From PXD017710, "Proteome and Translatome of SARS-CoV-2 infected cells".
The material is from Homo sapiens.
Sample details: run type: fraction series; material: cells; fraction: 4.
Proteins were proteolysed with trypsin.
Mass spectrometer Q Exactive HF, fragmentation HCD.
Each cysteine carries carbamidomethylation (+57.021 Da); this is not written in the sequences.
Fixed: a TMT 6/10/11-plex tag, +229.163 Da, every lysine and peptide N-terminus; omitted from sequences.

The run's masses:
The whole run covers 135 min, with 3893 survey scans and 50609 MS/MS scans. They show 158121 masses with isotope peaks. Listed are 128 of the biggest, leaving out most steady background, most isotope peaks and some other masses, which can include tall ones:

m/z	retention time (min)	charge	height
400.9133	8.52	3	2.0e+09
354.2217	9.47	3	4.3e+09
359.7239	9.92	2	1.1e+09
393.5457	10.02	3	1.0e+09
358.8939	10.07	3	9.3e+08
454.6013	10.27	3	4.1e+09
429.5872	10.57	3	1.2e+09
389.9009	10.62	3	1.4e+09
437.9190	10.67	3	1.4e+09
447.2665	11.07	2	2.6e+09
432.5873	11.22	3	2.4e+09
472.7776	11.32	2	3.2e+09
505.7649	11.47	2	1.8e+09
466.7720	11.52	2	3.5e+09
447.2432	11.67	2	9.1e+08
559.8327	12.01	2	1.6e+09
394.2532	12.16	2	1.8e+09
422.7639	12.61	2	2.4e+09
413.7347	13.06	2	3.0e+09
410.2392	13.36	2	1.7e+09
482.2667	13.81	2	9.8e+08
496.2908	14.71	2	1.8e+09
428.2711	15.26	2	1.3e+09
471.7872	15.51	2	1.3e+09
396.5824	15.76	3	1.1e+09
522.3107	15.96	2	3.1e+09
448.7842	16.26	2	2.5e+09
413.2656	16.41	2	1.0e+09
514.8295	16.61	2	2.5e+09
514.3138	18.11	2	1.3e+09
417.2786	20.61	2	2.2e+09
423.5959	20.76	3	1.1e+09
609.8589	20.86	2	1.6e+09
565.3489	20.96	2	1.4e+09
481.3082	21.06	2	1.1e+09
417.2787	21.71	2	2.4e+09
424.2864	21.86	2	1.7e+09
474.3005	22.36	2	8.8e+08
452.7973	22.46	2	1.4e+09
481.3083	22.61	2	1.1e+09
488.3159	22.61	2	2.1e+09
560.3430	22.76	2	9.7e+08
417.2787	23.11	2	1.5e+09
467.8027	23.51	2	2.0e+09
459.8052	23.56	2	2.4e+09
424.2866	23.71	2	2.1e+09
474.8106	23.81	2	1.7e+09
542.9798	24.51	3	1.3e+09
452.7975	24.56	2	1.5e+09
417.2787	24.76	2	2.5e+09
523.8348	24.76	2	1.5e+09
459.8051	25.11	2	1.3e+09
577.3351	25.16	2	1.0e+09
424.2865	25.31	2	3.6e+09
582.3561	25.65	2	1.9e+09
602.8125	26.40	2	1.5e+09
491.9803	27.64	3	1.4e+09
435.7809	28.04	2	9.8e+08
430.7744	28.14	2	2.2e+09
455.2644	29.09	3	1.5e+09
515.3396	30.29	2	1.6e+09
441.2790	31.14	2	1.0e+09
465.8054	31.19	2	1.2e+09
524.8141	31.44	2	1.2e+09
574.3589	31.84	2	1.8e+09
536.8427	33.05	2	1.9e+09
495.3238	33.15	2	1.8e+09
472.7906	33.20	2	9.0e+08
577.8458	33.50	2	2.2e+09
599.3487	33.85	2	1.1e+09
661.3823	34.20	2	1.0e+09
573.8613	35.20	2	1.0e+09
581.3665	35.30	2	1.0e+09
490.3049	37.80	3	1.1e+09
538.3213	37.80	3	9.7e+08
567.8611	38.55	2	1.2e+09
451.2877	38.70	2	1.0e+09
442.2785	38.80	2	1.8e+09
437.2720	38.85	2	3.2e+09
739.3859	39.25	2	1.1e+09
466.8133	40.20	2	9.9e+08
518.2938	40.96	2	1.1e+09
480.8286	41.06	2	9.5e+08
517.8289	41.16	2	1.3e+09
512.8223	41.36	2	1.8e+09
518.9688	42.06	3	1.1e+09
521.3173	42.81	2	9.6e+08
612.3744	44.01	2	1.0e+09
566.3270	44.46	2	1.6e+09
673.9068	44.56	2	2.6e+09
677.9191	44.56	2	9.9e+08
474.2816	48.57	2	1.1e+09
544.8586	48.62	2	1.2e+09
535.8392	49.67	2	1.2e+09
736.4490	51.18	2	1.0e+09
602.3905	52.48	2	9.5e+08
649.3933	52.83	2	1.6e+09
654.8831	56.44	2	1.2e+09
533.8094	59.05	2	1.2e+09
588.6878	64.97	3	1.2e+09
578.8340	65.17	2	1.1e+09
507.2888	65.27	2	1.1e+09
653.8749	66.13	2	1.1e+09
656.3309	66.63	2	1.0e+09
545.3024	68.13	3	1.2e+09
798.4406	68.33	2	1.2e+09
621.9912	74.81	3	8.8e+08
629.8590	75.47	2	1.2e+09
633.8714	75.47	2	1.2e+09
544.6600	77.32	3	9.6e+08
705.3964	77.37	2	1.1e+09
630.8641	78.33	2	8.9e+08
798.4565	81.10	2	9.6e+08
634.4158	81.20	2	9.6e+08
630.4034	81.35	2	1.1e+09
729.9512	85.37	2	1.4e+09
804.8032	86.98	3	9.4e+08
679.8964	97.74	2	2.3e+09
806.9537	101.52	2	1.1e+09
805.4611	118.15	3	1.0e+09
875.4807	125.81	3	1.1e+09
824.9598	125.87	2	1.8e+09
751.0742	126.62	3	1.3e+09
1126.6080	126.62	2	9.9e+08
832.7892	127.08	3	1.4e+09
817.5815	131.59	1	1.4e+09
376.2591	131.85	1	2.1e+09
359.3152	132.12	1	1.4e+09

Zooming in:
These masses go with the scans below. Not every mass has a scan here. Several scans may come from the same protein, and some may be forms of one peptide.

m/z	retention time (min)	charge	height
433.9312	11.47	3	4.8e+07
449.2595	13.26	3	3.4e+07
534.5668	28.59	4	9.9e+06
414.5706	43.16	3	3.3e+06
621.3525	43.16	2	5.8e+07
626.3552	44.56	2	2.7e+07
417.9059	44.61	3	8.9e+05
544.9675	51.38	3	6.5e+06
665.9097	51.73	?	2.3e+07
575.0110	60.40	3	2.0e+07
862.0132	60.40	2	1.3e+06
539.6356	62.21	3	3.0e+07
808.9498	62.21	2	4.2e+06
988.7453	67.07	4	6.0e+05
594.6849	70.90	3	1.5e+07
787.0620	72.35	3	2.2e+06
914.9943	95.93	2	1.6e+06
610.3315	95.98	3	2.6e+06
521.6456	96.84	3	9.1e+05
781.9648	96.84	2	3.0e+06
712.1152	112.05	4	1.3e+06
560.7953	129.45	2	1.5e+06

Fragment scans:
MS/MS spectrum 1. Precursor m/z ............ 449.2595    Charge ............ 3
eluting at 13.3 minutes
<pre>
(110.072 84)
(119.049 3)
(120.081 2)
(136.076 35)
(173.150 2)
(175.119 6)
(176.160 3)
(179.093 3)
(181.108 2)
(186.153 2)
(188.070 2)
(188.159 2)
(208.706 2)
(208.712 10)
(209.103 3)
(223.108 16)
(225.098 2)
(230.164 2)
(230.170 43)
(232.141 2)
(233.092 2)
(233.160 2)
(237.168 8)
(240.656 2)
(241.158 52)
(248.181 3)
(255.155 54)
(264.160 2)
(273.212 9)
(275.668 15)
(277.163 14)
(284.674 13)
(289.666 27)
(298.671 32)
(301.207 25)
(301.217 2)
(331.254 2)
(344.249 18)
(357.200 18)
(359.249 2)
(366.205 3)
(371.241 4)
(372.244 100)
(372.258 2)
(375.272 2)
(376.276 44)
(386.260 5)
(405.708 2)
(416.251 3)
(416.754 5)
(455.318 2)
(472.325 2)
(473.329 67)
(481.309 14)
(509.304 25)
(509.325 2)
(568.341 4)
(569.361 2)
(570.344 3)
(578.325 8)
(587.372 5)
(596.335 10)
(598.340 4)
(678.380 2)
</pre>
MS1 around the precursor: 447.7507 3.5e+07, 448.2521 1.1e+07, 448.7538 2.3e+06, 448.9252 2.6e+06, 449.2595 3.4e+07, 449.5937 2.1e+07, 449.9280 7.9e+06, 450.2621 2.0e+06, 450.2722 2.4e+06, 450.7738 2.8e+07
Peak annotations:
m/z 376.276: y1 +K
m/z 473.329: y2 +P
m/z 237.168: y2++
m/z 587.372: y3 +N
m/z 301.207: b1 +A
m/z 372.244: b2 +A
m/z 509.304: b3 +H
m/z 255.155: b3++
m/z 596.335: b4 +S
m/z 298.671: b4++
m/z 359.249: y1-NH3
m/z 455.318: y2-H2O
m/z 569.361: y3-H2O
m/z 570.344: y3-NH3
m/z 578.325: b4-H2O
m/z 289.666: b4-H2O++
m/z 273.212: a1
m/z 344.249: a2
m/z 481.309: a3
m/z 568.341: a4
m/z 181.108: internal-AH-CO
m/z 209.103: internal-AH
m/z 225.098: internal-HS
m/z 110.072: H immonium
m/z 136.076: Y immonium
m/z 230.170: tag ion
Candidate: AAHSYNPK
Confidence: near certain, 99%
Protein: YTH domain-containing family protein 1 (YTHDF1, Q9BYJ9)

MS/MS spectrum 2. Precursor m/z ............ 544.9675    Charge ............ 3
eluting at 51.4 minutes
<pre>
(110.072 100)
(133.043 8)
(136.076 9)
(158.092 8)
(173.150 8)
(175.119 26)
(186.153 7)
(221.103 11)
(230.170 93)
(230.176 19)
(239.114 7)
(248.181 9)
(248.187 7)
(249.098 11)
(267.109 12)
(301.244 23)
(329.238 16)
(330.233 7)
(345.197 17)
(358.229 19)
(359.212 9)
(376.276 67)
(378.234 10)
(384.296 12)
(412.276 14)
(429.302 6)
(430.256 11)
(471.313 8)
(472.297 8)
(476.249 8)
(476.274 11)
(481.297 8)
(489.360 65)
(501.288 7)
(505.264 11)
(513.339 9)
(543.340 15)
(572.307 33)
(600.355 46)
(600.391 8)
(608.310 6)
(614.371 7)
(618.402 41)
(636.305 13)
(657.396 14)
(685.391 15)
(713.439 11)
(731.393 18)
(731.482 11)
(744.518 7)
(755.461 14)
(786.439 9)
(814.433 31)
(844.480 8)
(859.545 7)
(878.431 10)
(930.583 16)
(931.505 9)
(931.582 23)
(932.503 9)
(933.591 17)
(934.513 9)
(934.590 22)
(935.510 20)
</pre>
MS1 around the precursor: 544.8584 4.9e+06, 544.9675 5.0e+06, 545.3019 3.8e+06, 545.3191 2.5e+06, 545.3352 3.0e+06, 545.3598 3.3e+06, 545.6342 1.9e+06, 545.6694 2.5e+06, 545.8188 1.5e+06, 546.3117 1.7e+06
Peak annotations:
m/z 376.276: y1 +K
m/z 489.360: y2 +I
m/z 618.402: y3 +E
m/z 755.461: y4 +H
m/z 378.234: y4++
m/z 329.238: b1 +V
m/z 476.274: b2 +M[+15.9949]
m/z 636.305: b3 +C
m/z 878.431: b5 +IE
m/z 600.391: y3-H2O
m/z 412.276: b2-CH4SO
m/z 572.307: b3-CH4SO
m/z 685.391: b4-CH4SO
m/z 814.433: b5-CH4SO
m/z 301.244: a1
m/z 608.310: a3
m/z 110.072: H immonium
m/z 133.043: C(cam) immonium
m/z 230.170: tag ion
Candidate: VM[+15.9949]CIEHEIK
Confidence: near certain, 99%
Protein: Signal transducer and activator of transcription 1-alpha/beta (STAT1, P42224)

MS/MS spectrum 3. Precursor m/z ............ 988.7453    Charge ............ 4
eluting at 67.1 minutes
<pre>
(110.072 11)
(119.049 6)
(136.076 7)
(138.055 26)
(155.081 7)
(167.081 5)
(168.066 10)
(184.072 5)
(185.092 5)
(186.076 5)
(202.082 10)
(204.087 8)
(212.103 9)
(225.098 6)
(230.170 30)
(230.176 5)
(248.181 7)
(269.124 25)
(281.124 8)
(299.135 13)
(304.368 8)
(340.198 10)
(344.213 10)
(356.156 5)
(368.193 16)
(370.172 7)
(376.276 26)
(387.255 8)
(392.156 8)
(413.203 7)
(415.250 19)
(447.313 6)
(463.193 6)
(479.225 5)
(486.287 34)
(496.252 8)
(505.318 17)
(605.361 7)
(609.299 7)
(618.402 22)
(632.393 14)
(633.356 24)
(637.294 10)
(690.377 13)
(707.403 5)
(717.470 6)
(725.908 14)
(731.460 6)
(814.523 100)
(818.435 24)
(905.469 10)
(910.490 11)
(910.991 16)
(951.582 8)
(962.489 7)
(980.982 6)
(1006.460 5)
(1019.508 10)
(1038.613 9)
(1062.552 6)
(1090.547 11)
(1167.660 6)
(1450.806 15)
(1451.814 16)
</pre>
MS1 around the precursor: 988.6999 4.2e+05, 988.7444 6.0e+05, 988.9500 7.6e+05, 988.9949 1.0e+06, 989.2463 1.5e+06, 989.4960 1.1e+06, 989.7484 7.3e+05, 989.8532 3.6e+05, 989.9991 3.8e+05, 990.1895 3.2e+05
Peak annotations:
m/z 376.276: y1 +K
m/z 505.318: y2 +E
m/z 618.402: y3 +L
m/z 717.470: y4 +V
m/z 814.523: y5 +P
m/z 951.582: y6 +H
m/z 1038.613: y7 +S
m/z 1167.660: y8 +E
m/z 1450.806: y11 +PSV
m/z 725.908: y11++
m/z 910.490: y15++
m/z 344.213: b1 +N
m/z 415.250: b2 +A
m/z 486.287: b3 +A
m/z 633.356: b4 +F
m/z 690.377: b5 +G
m/z 818.435: b6 +Q
m/z 905.469: b7 +S
m/z 962.489: b8 +G
m/z 1019.508: b9 +G
m/z 1090.547: b10 +A
m/z 387.255: a2
m/z 605.361: a4
m/z 1062.552: a10
m/z 155.081: internal-PG
m/z 167.081: internal-SP-H2O
m/z 184.072: internal-SN-H2O
m/z 185.092: internal-SP
m/z 202.082: internal-SN
m/z 212.103: internal-PN
m/z 225.098: internal-SH
m/z 269.124: internal-PGN
m/z 281.124: internal-NSP-H2O
m/z 299.135: internal-NSP
m/z 356.156: internal-NSPG
m/z 368.193: internal-PGNV
m/z 370.172: internal-PNSA
m/z 413.203: internal-PSVE
m/z 496.252: internal-PGNVQ
m/z 637.294: internal-PSVESH
m/z 110.072: H immonium
m/z 230.170: tag ion
m/z 910.991: y15++ M+1
m/z 1451.814: y11 M+1
Candidate: NAAFGQSGGAGSDSNSPGNVQPNSAPSVESHPVLEK
Confidence: near certain, 99%
Protein: YTH domain-containing family protein 1 (YTHDF1, Q9BYJ9)

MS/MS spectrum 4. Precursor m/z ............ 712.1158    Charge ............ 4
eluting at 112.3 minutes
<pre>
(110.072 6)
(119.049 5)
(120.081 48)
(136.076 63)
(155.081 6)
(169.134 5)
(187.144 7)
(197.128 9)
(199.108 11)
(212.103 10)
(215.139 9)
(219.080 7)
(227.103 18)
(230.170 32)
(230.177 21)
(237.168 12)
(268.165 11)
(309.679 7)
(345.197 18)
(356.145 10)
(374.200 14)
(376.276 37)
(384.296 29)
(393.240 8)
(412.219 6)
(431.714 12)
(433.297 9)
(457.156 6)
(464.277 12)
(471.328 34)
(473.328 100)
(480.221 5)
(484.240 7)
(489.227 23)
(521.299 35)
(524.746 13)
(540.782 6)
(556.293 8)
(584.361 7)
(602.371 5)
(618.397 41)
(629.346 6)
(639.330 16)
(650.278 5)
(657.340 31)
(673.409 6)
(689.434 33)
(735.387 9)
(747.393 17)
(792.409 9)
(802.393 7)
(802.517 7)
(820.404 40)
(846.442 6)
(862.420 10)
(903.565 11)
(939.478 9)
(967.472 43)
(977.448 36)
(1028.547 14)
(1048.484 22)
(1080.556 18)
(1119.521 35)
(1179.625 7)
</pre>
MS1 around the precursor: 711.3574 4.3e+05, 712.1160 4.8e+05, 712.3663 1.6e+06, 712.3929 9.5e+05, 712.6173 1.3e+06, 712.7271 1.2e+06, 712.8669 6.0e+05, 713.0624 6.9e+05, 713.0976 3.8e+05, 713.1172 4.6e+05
Peak annotations:
m/z 376.276: y1 +K
m/z 473.328: y2 +P
m/z 237.168: y2++
m/z 602.371: y3 +E
m/z 673.409: y4 +A
m/z 1028.547: y7 +PEE
m/z 345.197: b1 +D
m/z 556.293: b3 +PN
m/z 657.340: b4 +T
m/z 820.404: b5 +Y
m/z 967.472: b6 +F
m/z 1080.556: b7 +I
m/z 1179.625: b8 +V
m/z 584.361: y3-H2O
m/z 639.330: b4-H2O
m/z 802.393: b5-H2O
m/z 629.346: a4
m/z 792.409: a5
m/z 939.478: a6
m/z 199.108: internal-PE-CO
m/z 212.103: internal-PN
m/z 219.080: internal-AM[+15.9949]
m/z 227.103: internal-PE
m/z 356.145: internal-PEE
m/z 120.081: F immonium
m/z 136.076: Y immonium
m/z 230.170: tag ion
Candidate: DPNTYFIVGTAM[+15.9949]VYPEEAEPK
Confidence: near certain, 99%
Protein: DNA damage-binding protein 1 (DDB1, Q16531)

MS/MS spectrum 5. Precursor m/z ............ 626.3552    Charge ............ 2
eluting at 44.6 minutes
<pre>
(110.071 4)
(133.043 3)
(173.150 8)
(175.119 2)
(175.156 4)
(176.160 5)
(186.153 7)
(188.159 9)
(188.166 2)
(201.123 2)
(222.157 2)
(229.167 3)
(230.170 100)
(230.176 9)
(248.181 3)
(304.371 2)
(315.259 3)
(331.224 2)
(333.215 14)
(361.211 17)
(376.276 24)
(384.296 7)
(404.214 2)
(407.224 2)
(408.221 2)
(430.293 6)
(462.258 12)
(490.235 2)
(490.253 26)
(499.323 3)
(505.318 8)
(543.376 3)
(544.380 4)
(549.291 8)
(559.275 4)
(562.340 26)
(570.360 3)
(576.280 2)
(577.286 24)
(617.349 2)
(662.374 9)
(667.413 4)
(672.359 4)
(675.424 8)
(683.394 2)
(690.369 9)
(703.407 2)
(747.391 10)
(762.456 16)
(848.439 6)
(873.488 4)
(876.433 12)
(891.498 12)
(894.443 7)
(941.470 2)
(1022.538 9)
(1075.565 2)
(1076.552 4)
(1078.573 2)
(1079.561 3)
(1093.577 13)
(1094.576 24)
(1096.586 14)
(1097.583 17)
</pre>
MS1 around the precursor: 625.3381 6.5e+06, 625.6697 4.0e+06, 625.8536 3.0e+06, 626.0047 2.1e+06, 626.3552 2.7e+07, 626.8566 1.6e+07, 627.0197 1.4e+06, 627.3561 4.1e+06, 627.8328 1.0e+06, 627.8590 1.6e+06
Peak annotations:
m/z 376.276: y1 +K
m/z 505.318: y2 +E
m/z 562.340: y3 +G
m/z 675.424: y4 +L
m/z 762.456: y5 +S
m/z 891.498: y6 +E
m/z 361.211: b1 +M
m/z 490.253: b2 +E
m/z 577.286: b3 +S
m/z 690.369: b4 +L
m/z 747.391: b5 +G
m/z 876.433: b6 +E
m/z 873.488: y6-H2O
m/z 559.275: b3-H2O
m/z 672.359: b4-H2O
m/z 333.215: a1
m/z 462.258: a2
m/z 549.291: a3
m/z 662.374: a4
m/z 848.439: a6
m/z 617.349: precursor-H2O++
m/z 201.123: internal-SL
m/z 230.170: tag ion
Candidate: MESLGEK
Confidence: near certain, 99%
Protein: Isoform 3 of Glutaminase kidney isoform, mitochondrial (GLS, O94925-3)

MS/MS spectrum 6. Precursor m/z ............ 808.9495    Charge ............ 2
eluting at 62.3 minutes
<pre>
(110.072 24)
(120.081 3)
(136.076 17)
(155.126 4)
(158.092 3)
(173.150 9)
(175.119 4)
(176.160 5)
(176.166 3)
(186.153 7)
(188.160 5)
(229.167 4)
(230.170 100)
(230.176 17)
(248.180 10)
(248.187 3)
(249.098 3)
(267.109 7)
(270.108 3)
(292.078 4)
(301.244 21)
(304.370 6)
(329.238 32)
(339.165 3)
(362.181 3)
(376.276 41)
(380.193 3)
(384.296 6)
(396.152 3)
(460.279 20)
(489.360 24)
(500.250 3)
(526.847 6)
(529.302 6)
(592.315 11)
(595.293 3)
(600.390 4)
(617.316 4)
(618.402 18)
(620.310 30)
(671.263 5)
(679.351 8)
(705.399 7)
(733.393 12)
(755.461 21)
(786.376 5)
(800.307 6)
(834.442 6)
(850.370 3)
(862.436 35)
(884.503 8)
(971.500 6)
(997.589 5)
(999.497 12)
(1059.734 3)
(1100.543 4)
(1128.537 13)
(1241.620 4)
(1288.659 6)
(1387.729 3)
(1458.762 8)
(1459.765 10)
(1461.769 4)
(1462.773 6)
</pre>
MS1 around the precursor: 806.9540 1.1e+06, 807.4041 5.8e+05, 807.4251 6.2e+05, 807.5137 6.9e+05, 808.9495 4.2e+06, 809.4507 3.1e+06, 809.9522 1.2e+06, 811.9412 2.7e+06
Compared with scan 2, this peptide measures about 16.00 Da lighter. Recurring here: that scan's b1, y1, y2, y3 and y4. Shifted by that mass: that scan's b2 to 460.279, b3 to 620.310, b5 to 862.436.
Peak annotations:
m/z 376.276: y1 +K
m/z 489.360: y2 +I
m/z 618.402: y3 +E
m/z 755.461: y4 +H
m/z 884.503: y5 +E
m/z 997.589: y6 +I
m/z 1288.659: y8 +MC
m/z 329.238: b1 +V
m/z 460.279: b2 +M
m/z 620.310: b3 +C
m/z 733.393: b4 +I
m/z 862.436: b5 +E
m/z 999.497: b6 +H
m/z 500.250: b6++
m/z 1128.537: b7 +E
m/z 1241.620: b8 +I
m/z 600.390: y3-H2O
m/z 301.244: a1
m/z 592.315: a3
m/z 705.399: a4
m/z 834.442: a5
m/z 971.500: a6
m/z 1100.543: a7
m/z 249.098: internal-EH-H2O
m/z 267.109: internal-EH
m/z 292.078: internal-MC
m/z 362.181: internal-IEH-H2O
m/z 380.193: internal-IEH
m/z 396.152: internal-EHE
m/z 110.072: H immonium
m/z 230.170: tag ion
Candidate: VMCIEHEIK
Confidence: near certain, 99%
Protein: Signal transducer and activator of transcription 1-alpha/beta (STAT1, P42224)

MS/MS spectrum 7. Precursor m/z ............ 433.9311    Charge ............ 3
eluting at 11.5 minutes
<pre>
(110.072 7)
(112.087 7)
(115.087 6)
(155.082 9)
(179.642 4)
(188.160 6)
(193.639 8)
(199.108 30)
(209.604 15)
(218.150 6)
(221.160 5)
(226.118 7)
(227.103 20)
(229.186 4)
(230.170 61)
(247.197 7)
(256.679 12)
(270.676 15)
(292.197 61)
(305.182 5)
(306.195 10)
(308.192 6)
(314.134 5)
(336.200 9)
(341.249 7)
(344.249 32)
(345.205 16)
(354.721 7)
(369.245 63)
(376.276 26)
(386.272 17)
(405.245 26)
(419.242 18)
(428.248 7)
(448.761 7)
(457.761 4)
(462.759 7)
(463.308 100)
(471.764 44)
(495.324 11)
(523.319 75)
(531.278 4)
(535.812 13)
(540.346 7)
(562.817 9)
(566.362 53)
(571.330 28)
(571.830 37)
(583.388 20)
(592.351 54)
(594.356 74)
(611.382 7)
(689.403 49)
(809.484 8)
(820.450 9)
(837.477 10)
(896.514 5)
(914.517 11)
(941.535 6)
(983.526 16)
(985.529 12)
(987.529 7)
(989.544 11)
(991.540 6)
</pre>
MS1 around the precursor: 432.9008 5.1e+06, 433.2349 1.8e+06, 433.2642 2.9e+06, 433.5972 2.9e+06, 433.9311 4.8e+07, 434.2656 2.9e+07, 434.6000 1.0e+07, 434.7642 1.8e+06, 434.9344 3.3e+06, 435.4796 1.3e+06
Peak annotations:
m/z 376.276: y1 +K
m/z 463.308: y2 +S
m/z 592.351: y3 +E
m/z 689.403: y4 +P
m/z 345.205: y4++
m/z 914.517: y7 +PGA
m/z 457.761: y7++
m/z 386.272: b1 +R
m/z 193.639: b1++
m/z 540.346: b3 +PG
m/z 270.676: b3++
m/z 611.382: b4 +A
m/z 306.195: b4++
m/z 354.721: b5++ +P
m/z 837.477: b6 +E
m/z 419.242: b6++
m/z 462.759: b7++ +S
m/z 336.200: y4-H2O++
m/z 523.319: b3-NH3
m/z 594.356: b4-NH3
m/z 820.450: b6-NH3
m/z 583.388: a4
m/z 809.484: a6
m/z 155.082: internal-PG
m/z 199.108: internal-PE-CO
m/z 226.118: internal-PGA
m/z 227.103: internal-PE
m/z 314.134: internal-PES
m/z 112.087: R-NH3 immonium
m/z 230.170: tag ion
Candidate: RPGAPESK
Confidence: near certain, 99%
Protein: HLA class II histocompatibility antigen gamma chain (CD74, P04233)

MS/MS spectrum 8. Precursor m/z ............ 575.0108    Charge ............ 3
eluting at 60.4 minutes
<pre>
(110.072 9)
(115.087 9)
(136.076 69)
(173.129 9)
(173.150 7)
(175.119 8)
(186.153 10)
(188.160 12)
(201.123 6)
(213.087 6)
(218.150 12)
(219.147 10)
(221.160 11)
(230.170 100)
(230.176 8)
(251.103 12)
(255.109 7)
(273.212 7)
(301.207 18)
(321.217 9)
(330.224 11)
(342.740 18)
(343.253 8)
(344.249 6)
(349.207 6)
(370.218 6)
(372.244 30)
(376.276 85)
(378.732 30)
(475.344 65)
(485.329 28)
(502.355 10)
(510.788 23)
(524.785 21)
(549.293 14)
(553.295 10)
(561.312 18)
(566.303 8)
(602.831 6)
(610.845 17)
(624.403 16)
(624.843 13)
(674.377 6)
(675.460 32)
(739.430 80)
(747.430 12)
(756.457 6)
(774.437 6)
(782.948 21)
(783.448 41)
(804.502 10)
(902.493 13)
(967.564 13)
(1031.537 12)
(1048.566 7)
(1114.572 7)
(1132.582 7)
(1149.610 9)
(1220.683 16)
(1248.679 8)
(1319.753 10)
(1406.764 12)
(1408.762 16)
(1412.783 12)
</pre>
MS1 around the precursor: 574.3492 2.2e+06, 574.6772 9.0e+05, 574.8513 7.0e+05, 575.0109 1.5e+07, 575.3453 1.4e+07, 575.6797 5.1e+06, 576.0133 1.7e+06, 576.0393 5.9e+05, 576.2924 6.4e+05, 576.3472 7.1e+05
Peak annotations:
m/z 376.276: y1 +K
m/z 475.344: y2 +V
m/z 675.460: y4 +TV
m/z 804.502: y5 +E
m/z 967.564: y6 +Y
m/z 301.207: b1 +A
m/z 372.244: b2 +A
m/z 485.329: b3 +L
m/z 321.217: b4++ +R
m/z 756.457: b5 +D
m/z 378.732: b5++
m/z 1048.566: b7 +YE
m/z 524.785: b7++
m/z 1149.610: b8 +T
m/z 1248.679: b9 +V
m/z 624.843: b9++
m/z 674.377: b10++ +V
m/z 1220.683: y8-H2O
m/z 610.845: y8-H2O++
m/z 624.403: b4-NH3
m/z 739.430: b5-NH3
m/z 370.218: b5-NH3++
m/z 902.493: b6-NH3
m/z 1031.537: b7-NH3
m/z 1132.582: b8-NH3
m/z 566.303: b8-H2O++
m/z 273.212: a1
m/z 344.249: a2
m/z 173.129: internal-TV-CO
m/z 201.123: internal-TV
m/z 136.076: Y immonium
m/z 230.170: tag ion
Candidate: AALRDYETVVK
Confidence: near certain, 99%
Protein: Serine/threonine-protein phosphatase 5 (PPP5C, P53041)

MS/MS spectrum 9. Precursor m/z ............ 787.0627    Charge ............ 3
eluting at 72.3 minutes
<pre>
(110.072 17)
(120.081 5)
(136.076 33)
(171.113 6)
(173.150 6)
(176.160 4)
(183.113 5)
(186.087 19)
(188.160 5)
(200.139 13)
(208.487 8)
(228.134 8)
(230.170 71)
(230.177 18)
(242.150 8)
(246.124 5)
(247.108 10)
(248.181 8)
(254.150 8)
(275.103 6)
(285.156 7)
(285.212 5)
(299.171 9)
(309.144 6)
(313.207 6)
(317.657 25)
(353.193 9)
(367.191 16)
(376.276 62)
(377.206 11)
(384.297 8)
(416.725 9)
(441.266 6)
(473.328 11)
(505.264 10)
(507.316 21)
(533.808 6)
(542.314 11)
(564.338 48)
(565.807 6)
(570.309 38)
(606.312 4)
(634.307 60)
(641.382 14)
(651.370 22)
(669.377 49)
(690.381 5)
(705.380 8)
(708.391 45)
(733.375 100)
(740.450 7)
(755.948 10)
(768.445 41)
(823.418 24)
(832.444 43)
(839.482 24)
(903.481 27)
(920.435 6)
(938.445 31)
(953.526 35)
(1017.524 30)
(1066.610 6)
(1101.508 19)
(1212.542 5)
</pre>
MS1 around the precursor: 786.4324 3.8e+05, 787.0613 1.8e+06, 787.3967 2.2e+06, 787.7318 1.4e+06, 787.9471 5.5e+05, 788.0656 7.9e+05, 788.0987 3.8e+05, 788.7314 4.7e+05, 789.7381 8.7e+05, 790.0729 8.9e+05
Peak annotations:
m/z 376.276: y1 +K
m/z 507.316: y2 +M
m/z 564.338: y3 +G
m/z 651.370: y4 +S
m/z 708.391: y5 +G
m/z 823.418: y6 +D
m/z 938.445: y7 +D
m/z 1101.508: y8 +Y
m/z 377.206: b1 +M[+15.9949]
m/z 505.264: b2 +Q
m/z 634.307: b3 +E
m/z 733.375: b4 +V
m/z 832.444: b5 +V
m/z 903.481: b6 +A
m/z 1017.524: b7 +N
m/z 690.381: y5-H2O
m/z 920.435: y7-H2O
m/z 1212.542: y9-NH3
m/z 441.266: b2-CH4SO
m/z 570.309: b3-CH4SO
m/z 669.377: b4-CH4SO
m/z 768.445: b5-CH4SO
m/z 839.482: b6-CH4SO
m/z 953.526: b7-CH4SO
m/z 1066.610: b8-CH4SO
m/z 606.312: a3
m/z 705.380: a4
m/z 171.113: internal-VA
m/z 186.087: internal-AN
m/z 200.139: internal-NL-CO
m/z 228.134: internal-NL
m/z 242.150: internal-LQ
m/z 285.156: internal-VAN
m/z 299.171: internal-ANL
m/z 136.076: Y immonium
m/z 230.170: tag ion
Candidate: M[+15.9949]QEVVANLQYDDGSGMK
Confidence: near certain, 99%
Protein: DNA damage-binding protein 1 (DDB1, Q16531)

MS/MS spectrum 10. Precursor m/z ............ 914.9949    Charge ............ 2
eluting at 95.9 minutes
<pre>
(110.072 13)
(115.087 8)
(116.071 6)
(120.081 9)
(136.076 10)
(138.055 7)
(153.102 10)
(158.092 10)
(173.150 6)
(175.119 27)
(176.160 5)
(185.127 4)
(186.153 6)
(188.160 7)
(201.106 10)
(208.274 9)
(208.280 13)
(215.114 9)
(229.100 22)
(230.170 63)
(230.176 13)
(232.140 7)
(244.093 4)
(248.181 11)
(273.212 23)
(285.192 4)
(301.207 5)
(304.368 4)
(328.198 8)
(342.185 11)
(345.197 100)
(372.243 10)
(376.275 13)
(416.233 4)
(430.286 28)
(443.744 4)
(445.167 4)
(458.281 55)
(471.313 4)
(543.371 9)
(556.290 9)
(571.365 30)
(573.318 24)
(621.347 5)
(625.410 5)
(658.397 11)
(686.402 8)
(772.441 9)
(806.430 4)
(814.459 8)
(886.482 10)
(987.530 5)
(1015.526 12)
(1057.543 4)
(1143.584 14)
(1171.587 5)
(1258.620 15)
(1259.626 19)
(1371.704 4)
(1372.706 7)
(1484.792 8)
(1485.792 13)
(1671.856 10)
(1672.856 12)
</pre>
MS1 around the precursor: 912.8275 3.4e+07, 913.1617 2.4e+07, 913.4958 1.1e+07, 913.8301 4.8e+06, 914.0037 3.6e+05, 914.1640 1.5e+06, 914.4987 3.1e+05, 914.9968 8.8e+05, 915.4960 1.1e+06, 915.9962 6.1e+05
Peak annotations:
m/z 175.119: y1 +R
m/z 232.140: y2 +G
m/z 573.318: y5 +PML
m/z 686.402: y6 +L
m/z 814.459: y7 +Q
m/z 1057.543: y9 +NE
m/z 1171.587: y10 +N
m/z 1258.620: y11 +S
m/z 1371.704: y12 +I
m/z 1484.792: y13 +L
m/z 345.197: b1 +D
m/z 458.281: b2 +L
m/z 571.365: b3 +I
m/z 658.397: b4 +S
m/z 772.441: b5 +N
m/z 886.482: b6 +N
m/z 1015.526: b7 +E
m/z 1143.584: b8 +Q
m/z 158.092: y1-NH3
m/z 215.114: y2-NH3
m/z 328.198: y3-NH3
m/z 556.290: y5-NH3
m/z 430.286: a2
m/z 543.371: a3
m/z 987.530: a7
m/z 201.106: internal-PM-CO
m/z 229.100: internal-PM
m/z 244.093: internal-NE
m/z 342.185: internal-LPM
m/z 445.167: internal-SNNE
m/z 230.170: tag ion
m/z 1259.626: y11 M+1
m/z 1485.792: y13 M+1
Candidate: DLISNNEQLPMLGR
Confidence: near certain, 99%
Protein: HLA class II histocompatibility antigen gamma chain (CD74, P04233)

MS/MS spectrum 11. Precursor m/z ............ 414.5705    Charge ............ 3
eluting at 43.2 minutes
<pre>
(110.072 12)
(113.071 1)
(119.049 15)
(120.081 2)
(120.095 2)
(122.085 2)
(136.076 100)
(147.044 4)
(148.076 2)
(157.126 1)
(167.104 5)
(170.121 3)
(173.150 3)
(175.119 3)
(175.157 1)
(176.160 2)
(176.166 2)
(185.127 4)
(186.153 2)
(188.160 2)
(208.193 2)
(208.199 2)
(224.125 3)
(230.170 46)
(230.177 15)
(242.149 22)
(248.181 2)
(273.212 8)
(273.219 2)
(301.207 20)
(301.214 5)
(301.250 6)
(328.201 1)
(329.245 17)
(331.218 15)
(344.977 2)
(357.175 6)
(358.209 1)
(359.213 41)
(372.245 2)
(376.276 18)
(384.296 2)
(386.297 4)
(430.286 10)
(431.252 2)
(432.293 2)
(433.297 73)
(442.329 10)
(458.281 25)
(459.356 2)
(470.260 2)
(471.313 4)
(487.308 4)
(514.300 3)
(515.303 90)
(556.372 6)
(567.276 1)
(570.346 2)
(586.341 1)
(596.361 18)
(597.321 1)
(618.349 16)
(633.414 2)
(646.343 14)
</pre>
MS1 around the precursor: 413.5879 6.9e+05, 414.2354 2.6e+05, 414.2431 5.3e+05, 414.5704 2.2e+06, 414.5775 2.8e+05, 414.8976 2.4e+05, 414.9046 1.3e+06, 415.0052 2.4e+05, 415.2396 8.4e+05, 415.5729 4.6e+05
Peak annotations:
m/z 376.276: y1 +K
m/z 433.297: y2 +G
m/z 596.361: y3 +Y
m/z 359.213: b1 +E
m/z 458.281: b2 +V
m/z 515.303: b3 +G
m/z 646.343: b4 +M
m/z 331.218: a1
m/z 430.286: a2
m/z 487.308: a3
m/z 618.349: a4
m/z 136.076: Y immonium
m/z 230.170: tag ion
Candidate: EVGMYGK
Confidence: near certain, 99%
Protein: DNA damage-binding protein 1 (DDB1, Q16531)

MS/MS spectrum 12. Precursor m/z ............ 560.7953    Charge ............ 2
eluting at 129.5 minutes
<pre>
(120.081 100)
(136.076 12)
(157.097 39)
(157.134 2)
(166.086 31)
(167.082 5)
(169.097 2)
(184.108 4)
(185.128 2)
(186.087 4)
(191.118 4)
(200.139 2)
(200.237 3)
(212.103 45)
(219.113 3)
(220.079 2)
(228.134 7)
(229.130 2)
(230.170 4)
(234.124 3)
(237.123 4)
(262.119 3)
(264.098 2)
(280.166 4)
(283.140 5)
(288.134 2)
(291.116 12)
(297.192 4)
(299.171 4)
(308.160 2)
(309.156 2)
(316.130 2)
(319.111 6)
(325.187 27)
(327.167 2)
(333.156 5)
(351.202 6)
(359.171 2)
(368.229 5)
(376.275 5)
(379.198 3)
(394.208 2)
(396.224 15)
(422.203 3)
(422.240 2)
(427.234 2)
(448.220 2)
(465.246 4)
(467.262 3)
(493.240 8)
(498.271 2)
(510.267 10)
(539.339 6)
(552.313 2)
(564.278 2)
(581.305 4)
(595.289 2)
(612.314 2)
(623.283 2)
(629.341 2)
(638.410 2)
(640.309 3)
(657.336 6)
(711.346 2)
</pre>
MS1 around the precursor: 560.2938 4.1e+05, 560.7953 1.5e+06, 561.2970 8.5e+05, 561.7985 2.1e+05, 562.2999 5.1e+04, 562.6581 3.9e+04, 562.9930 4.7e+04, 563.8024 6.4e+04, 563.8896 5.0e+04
Peak annotations: none made
Candidate: unidentified

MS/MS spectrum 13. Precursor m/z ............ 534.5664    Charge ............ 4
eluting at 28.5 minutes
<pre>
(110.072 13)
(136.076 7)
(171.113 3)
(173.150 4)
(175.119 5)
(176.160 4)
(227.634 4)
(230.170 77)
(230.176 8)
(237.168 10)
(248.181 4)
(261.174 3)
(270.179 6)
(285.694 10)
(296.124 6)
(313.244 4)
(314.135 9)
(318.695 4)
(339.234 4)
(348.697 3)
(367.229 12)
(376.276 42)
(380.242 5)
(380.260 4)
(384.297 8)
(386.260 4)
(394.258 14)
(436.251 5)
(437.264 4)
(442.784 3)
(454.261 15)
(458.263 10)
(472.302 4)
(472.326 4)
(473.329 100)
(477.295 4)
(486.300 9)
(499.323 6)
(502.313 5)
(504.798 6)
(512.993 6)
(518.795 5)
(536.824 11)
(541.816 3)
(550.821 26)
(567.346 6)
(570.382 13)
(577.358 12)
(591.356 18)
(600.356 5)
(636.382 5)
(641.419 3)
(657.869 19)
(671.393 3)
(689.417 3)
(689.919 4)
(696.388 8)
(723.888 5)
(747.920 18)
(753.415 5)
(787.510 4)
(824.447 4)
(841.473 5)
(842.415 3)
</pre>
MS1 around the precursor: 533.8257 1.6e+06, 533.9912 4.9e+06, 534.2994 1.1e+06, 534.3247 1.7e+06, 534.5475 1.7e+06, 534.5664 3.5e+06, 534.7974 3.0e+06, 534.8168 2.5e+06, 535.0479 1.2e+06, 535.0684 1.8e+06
Peak annotations:
m/z 376.276: y1 +K
m/z 473.329: y2 +P
m/z 237.168: y2++
m/z 570.382: y3 +P
m/z 285.694: y3++
m/z 641.419: y4 +A
m/z 367.229: b1 +H
m/z 454.261: b2 +S
m/z 227.634: b2++
m/z 567.346: b3 +L
m/z 696.388: b4 +E
m/z 348.697: b4++
m/z 824.447: b5 +Q
m/z 591.356: b6++ +K
m/z 747.920: b9++ +PTD
m/z 436.251: b2-H2O
m/z 339.234: a1
m/z 296.124: internal-PTD-H2O
m/z 314.135: internal-PTD
m/z 671.393: internal-KPTD
m/z 110.072: H immonium
m/z 230.170: tag ion
Candidate: HSLEQKPTDAPPK
Confidence: near certain, 99%
Protein: HLA class II histocompatibility antigen gamma chain (CD74, P04233)

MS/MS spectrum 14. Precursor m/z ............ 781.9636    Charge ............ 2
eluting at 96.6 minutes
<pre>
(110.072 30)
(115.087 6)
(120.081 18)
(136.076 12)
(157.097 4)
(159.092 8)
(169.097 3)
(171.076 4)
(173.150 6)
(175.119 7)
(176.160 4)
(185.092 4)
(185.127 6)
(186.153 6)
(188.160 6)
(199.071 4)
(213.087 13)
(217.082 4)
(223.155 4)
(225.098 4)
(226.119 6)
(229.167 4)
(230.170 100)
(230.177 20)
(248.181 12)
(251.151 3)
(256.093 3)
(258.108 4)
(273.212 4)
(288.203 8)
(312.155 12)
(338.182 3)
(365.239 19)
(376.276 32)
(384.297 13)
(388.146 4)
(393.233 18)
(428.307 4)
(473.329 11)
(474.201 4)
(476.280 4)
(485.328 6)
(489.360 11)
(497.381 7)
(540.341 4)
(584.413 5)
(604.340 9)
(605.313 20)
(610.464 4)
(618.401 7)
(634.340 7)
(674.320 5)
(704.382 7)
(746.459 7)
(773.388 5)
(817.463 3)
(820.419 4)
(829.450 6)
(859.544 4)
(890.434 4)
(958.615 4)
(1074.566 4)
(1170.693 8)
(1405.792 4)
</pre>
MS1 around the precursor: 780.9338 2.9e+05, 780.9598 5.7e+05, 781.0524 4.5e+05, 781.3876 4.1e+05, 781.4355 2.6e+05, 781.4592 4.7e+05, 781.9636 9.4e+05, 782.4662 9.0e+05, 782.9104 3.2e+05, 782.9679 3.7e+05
Peak annotations:
m/z 376.276: y1 +K
m/z 489.360: y2 +L
m/z 618.401: y3 +E
m/z 746.459: y4 +Q
m/z 859.544: y5 +I
m/z 958.615: y6 +V
m/z 1170.693: y8 +PD
m/z 393.233: b1 +Y
m/z 605.313: b3 +PD
m/z 704.382: b4 +V
m/z 817.463: b5 +I
m/z 1074.566: b7 +QE
m/z 365.239: a1
m/z 312.155: internal-PDV
m/z 136.076: Y immonium
m/z 230.170: tag ion
Candidate: YPDVIQELK
Confidence: near certain, 99%
Protein: Metal transporter CNNM4 (CNNM4, Q6P4Q7)

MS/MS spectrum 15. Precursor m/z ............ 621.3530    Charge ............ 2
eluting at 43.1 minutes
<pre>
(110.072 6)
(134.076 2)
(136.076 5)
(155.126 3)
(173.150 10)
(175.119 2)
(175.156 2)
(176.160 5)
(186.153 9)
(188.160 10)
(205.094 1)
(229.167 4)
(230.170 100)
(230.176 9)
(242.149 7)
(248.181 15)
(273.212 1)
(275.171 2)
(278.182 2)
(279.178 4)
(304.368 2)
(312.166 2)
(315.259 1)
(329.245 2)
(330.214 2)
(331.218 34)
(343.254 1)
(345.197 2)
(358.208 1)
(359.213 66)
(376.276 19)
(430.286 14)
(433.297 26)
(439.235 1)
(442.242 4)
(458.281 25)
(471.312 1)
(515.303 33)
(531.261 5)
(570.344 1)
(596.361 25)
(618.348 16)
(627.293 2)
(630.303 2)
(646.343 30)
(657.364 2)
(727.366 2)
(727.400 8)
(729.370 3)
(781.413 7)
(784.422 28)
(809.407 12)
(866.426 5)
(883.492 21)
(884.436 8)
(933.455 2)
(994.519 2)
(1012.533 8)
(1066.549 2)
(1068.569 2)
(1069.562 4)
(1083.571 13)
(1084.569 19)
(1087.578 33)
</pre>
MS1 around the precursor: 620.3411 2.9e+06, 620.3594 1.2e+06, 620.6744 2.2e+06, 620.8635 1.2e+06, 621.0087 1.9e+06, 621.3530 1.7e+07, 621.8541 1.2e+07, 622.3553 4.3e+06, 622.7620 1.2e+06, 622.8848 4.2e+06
Same neutral mass as scan 11, in a different charge state and at about the same time. Recurring here: scan 11's b1, b2, b3, b4, y1, y2 and y3.
Peak annotations:
m/z 376.276: y1 +K
m/z 433.297: y2 +G
m/z 596.361: y3 +Y
m/z 727.400: y4 +M
m/z 784.422: y5 +G
m/z 883.492: y6 +V
m/z 359.213: b1 +E
m/z 458.281: b2 +V
m/z 515.303: b3 +G
m/z 646.343: b4 +M
m/z 809.407: b5 +Y
m/z 866.426: b6 +G
m/z 331.218: a1
m/z 430.286: a2
m/z 618.348: a4
m/z 781.413: a5
m/z 136.076: Y immonium
m/z 230.170: tag ion
Candidate: EVGMYGK
Confidence: near certain, 99%
Protein: DNA damage-binding protein 1 (DDB1, Q16531)

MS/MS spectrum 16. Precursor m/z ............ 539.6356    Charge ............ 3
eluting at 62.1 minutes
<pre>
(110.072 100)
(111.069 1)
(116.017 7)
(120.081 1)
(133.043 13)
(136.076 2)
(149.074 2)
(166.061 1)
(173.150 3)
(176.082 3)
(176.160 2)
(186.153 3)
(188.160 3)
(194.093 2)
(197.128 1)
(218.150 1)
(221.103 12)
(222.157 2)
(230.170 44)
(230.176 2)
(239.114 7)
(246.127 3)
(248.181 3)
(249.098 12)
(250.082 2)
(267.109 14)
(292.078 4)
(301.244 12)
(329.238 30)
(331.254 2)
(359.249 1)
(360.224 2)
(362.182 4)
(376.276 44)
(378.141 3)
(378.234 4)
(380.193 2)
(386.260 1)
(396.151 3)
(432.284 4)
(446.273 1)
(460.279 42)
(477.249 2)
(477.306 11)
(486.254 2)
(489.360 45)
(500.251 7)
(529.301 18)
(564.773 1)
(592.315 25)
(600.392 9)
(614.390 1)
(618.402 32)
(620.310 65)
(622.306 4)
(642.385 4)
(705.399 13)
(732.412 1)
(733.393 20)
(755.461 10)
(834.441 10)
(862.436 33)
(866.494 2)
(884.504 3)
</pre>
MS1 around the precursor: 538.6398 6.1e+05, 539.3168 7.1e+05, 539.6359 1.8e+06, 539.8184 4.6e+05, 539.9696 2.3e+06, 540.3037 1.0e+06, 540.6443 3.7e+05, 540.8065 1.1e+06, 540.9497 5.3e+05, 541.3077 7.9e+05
The same neutral mass as scan 6, at another charge and at about the same time. Shared peaks include that scan's b4, b5, b6++, y1, y2, y3, y4 and y5.
Peak annotations:
m/z 376.276: y1 +K
m/z 489.360: y2 +I
m/z 618.402: y3 +E
m/z 755.461: y4 +H
m/z 378.234: y4++
m/z 884.504: y5 +E
m/z 329.238: b1 +V
m/z 460.279: b2 +M
m/z 620.310: b3 +C
m/z 733.393: b4 +I
m/z 862.436: b5 +E
m/z 500.251: b6++ +H
m/z 564.773: b7++ +E
m/z 359.249: y1-NH3
m/z 600.392: y3-H2O
m/z 866.494: y5-H2O
m/z 301.244: a1
m/z 432.284: a2
m/z 592.315: a3
m/z 705.399: a4
m/z 834.441: a5
m/z 239.114: internal-EH-CO
m/z 249.098: internal-EH-H2O
m/z 267.109: internal-EH
m/z 292.078: internal-MC
m/z 362.182: internal-IEH-H2O
m/z 378.141: internal-EHE-H2O
m/z 380.193: internal-IEH
m/z 396.151: internal-EHE
m/z 110.072: H immonium
m/z 133.043: C(cam) immonium
m/z 230.170: tag ion
Candidate: VMCIEHEIK
Confidence: near certain, 99%
Protein: Signal transducer and activator of transcription 1-alpha/beta (STAT1, P42224)

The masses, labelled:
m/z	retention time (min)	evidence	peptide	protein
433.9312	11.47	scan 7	RPGAPESK	CD74
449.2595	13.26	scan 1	AAHSYNPK	YTHDF1
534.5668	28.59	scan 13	HSLEQKPTDAPPK	CD74
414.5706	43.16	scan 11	EVGMYGK	DDB1
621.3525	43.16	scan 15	EVGMYGK	DDB1
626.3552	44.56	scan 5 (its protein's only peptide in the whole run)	MESLGEK	GLS (rests on one peptide)
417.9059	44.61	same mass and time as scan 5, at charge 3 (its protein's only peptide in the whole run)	MESLGEK	GLS (rests on one peptide)
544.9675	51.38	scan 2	VM[+15.9949]CIEHEIK	STAT1
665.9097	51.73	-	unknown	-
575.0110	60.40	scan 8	AALRDYETVVK	PPP5C
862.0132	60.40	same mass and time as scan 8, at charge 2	AALRDYETVVK	PPP5C
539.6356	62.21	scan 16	VMCIEHEIK	STAT1
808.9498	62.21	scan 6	VMCIEHEIK	STAT1
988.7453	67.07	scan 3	NAAFGQSGGAGSDSNSPGNVQPNSAPSVESHPVLEK	YTHDF1
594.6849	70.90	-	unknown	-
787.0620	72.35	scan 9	M[+15.9949]QEVVANLQYDDGSGMK	DDB1
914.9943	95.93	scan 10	DLISNNEQLPMLGR	CD74
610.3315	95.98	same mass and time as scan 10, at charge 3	DLISNNEQLPMLGR	CD74
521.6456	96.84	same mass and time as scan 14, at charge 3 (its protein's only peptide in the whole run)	YPDVIQELK	CNNM4 (rests on one peptide)
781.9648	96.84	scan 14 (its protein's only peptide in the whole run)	YPDVIQELK	CNNM4 (rests on one peptide)
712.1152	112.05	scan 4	DPNTYFIVGTAM[+15.9949]VYPEEAEPK	DDB1
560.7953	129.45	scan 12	unknown	-

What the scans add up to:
- Scans 1 and 3: 2 peptides of YTH domain-containing family protein 1 (YTHDF1, Q9BYJ9). These scans cover residues 335-370 and 373-380 of its 559 residues.
- Scans 4, 9, 11 and 15: 3 peptides of DNA damage-binding protein 1 (DDB1, Q16531). These scans cover residues 54-60, 824-844 and 1105-1121 of its 1140 residues.
- Scans 7, 10 and 13: 3 peptides of HLA class II histocompatibility antigen gamma chain (CD74, P04233). These scans cover residues 22-43 and 196-208 of its 296 residues.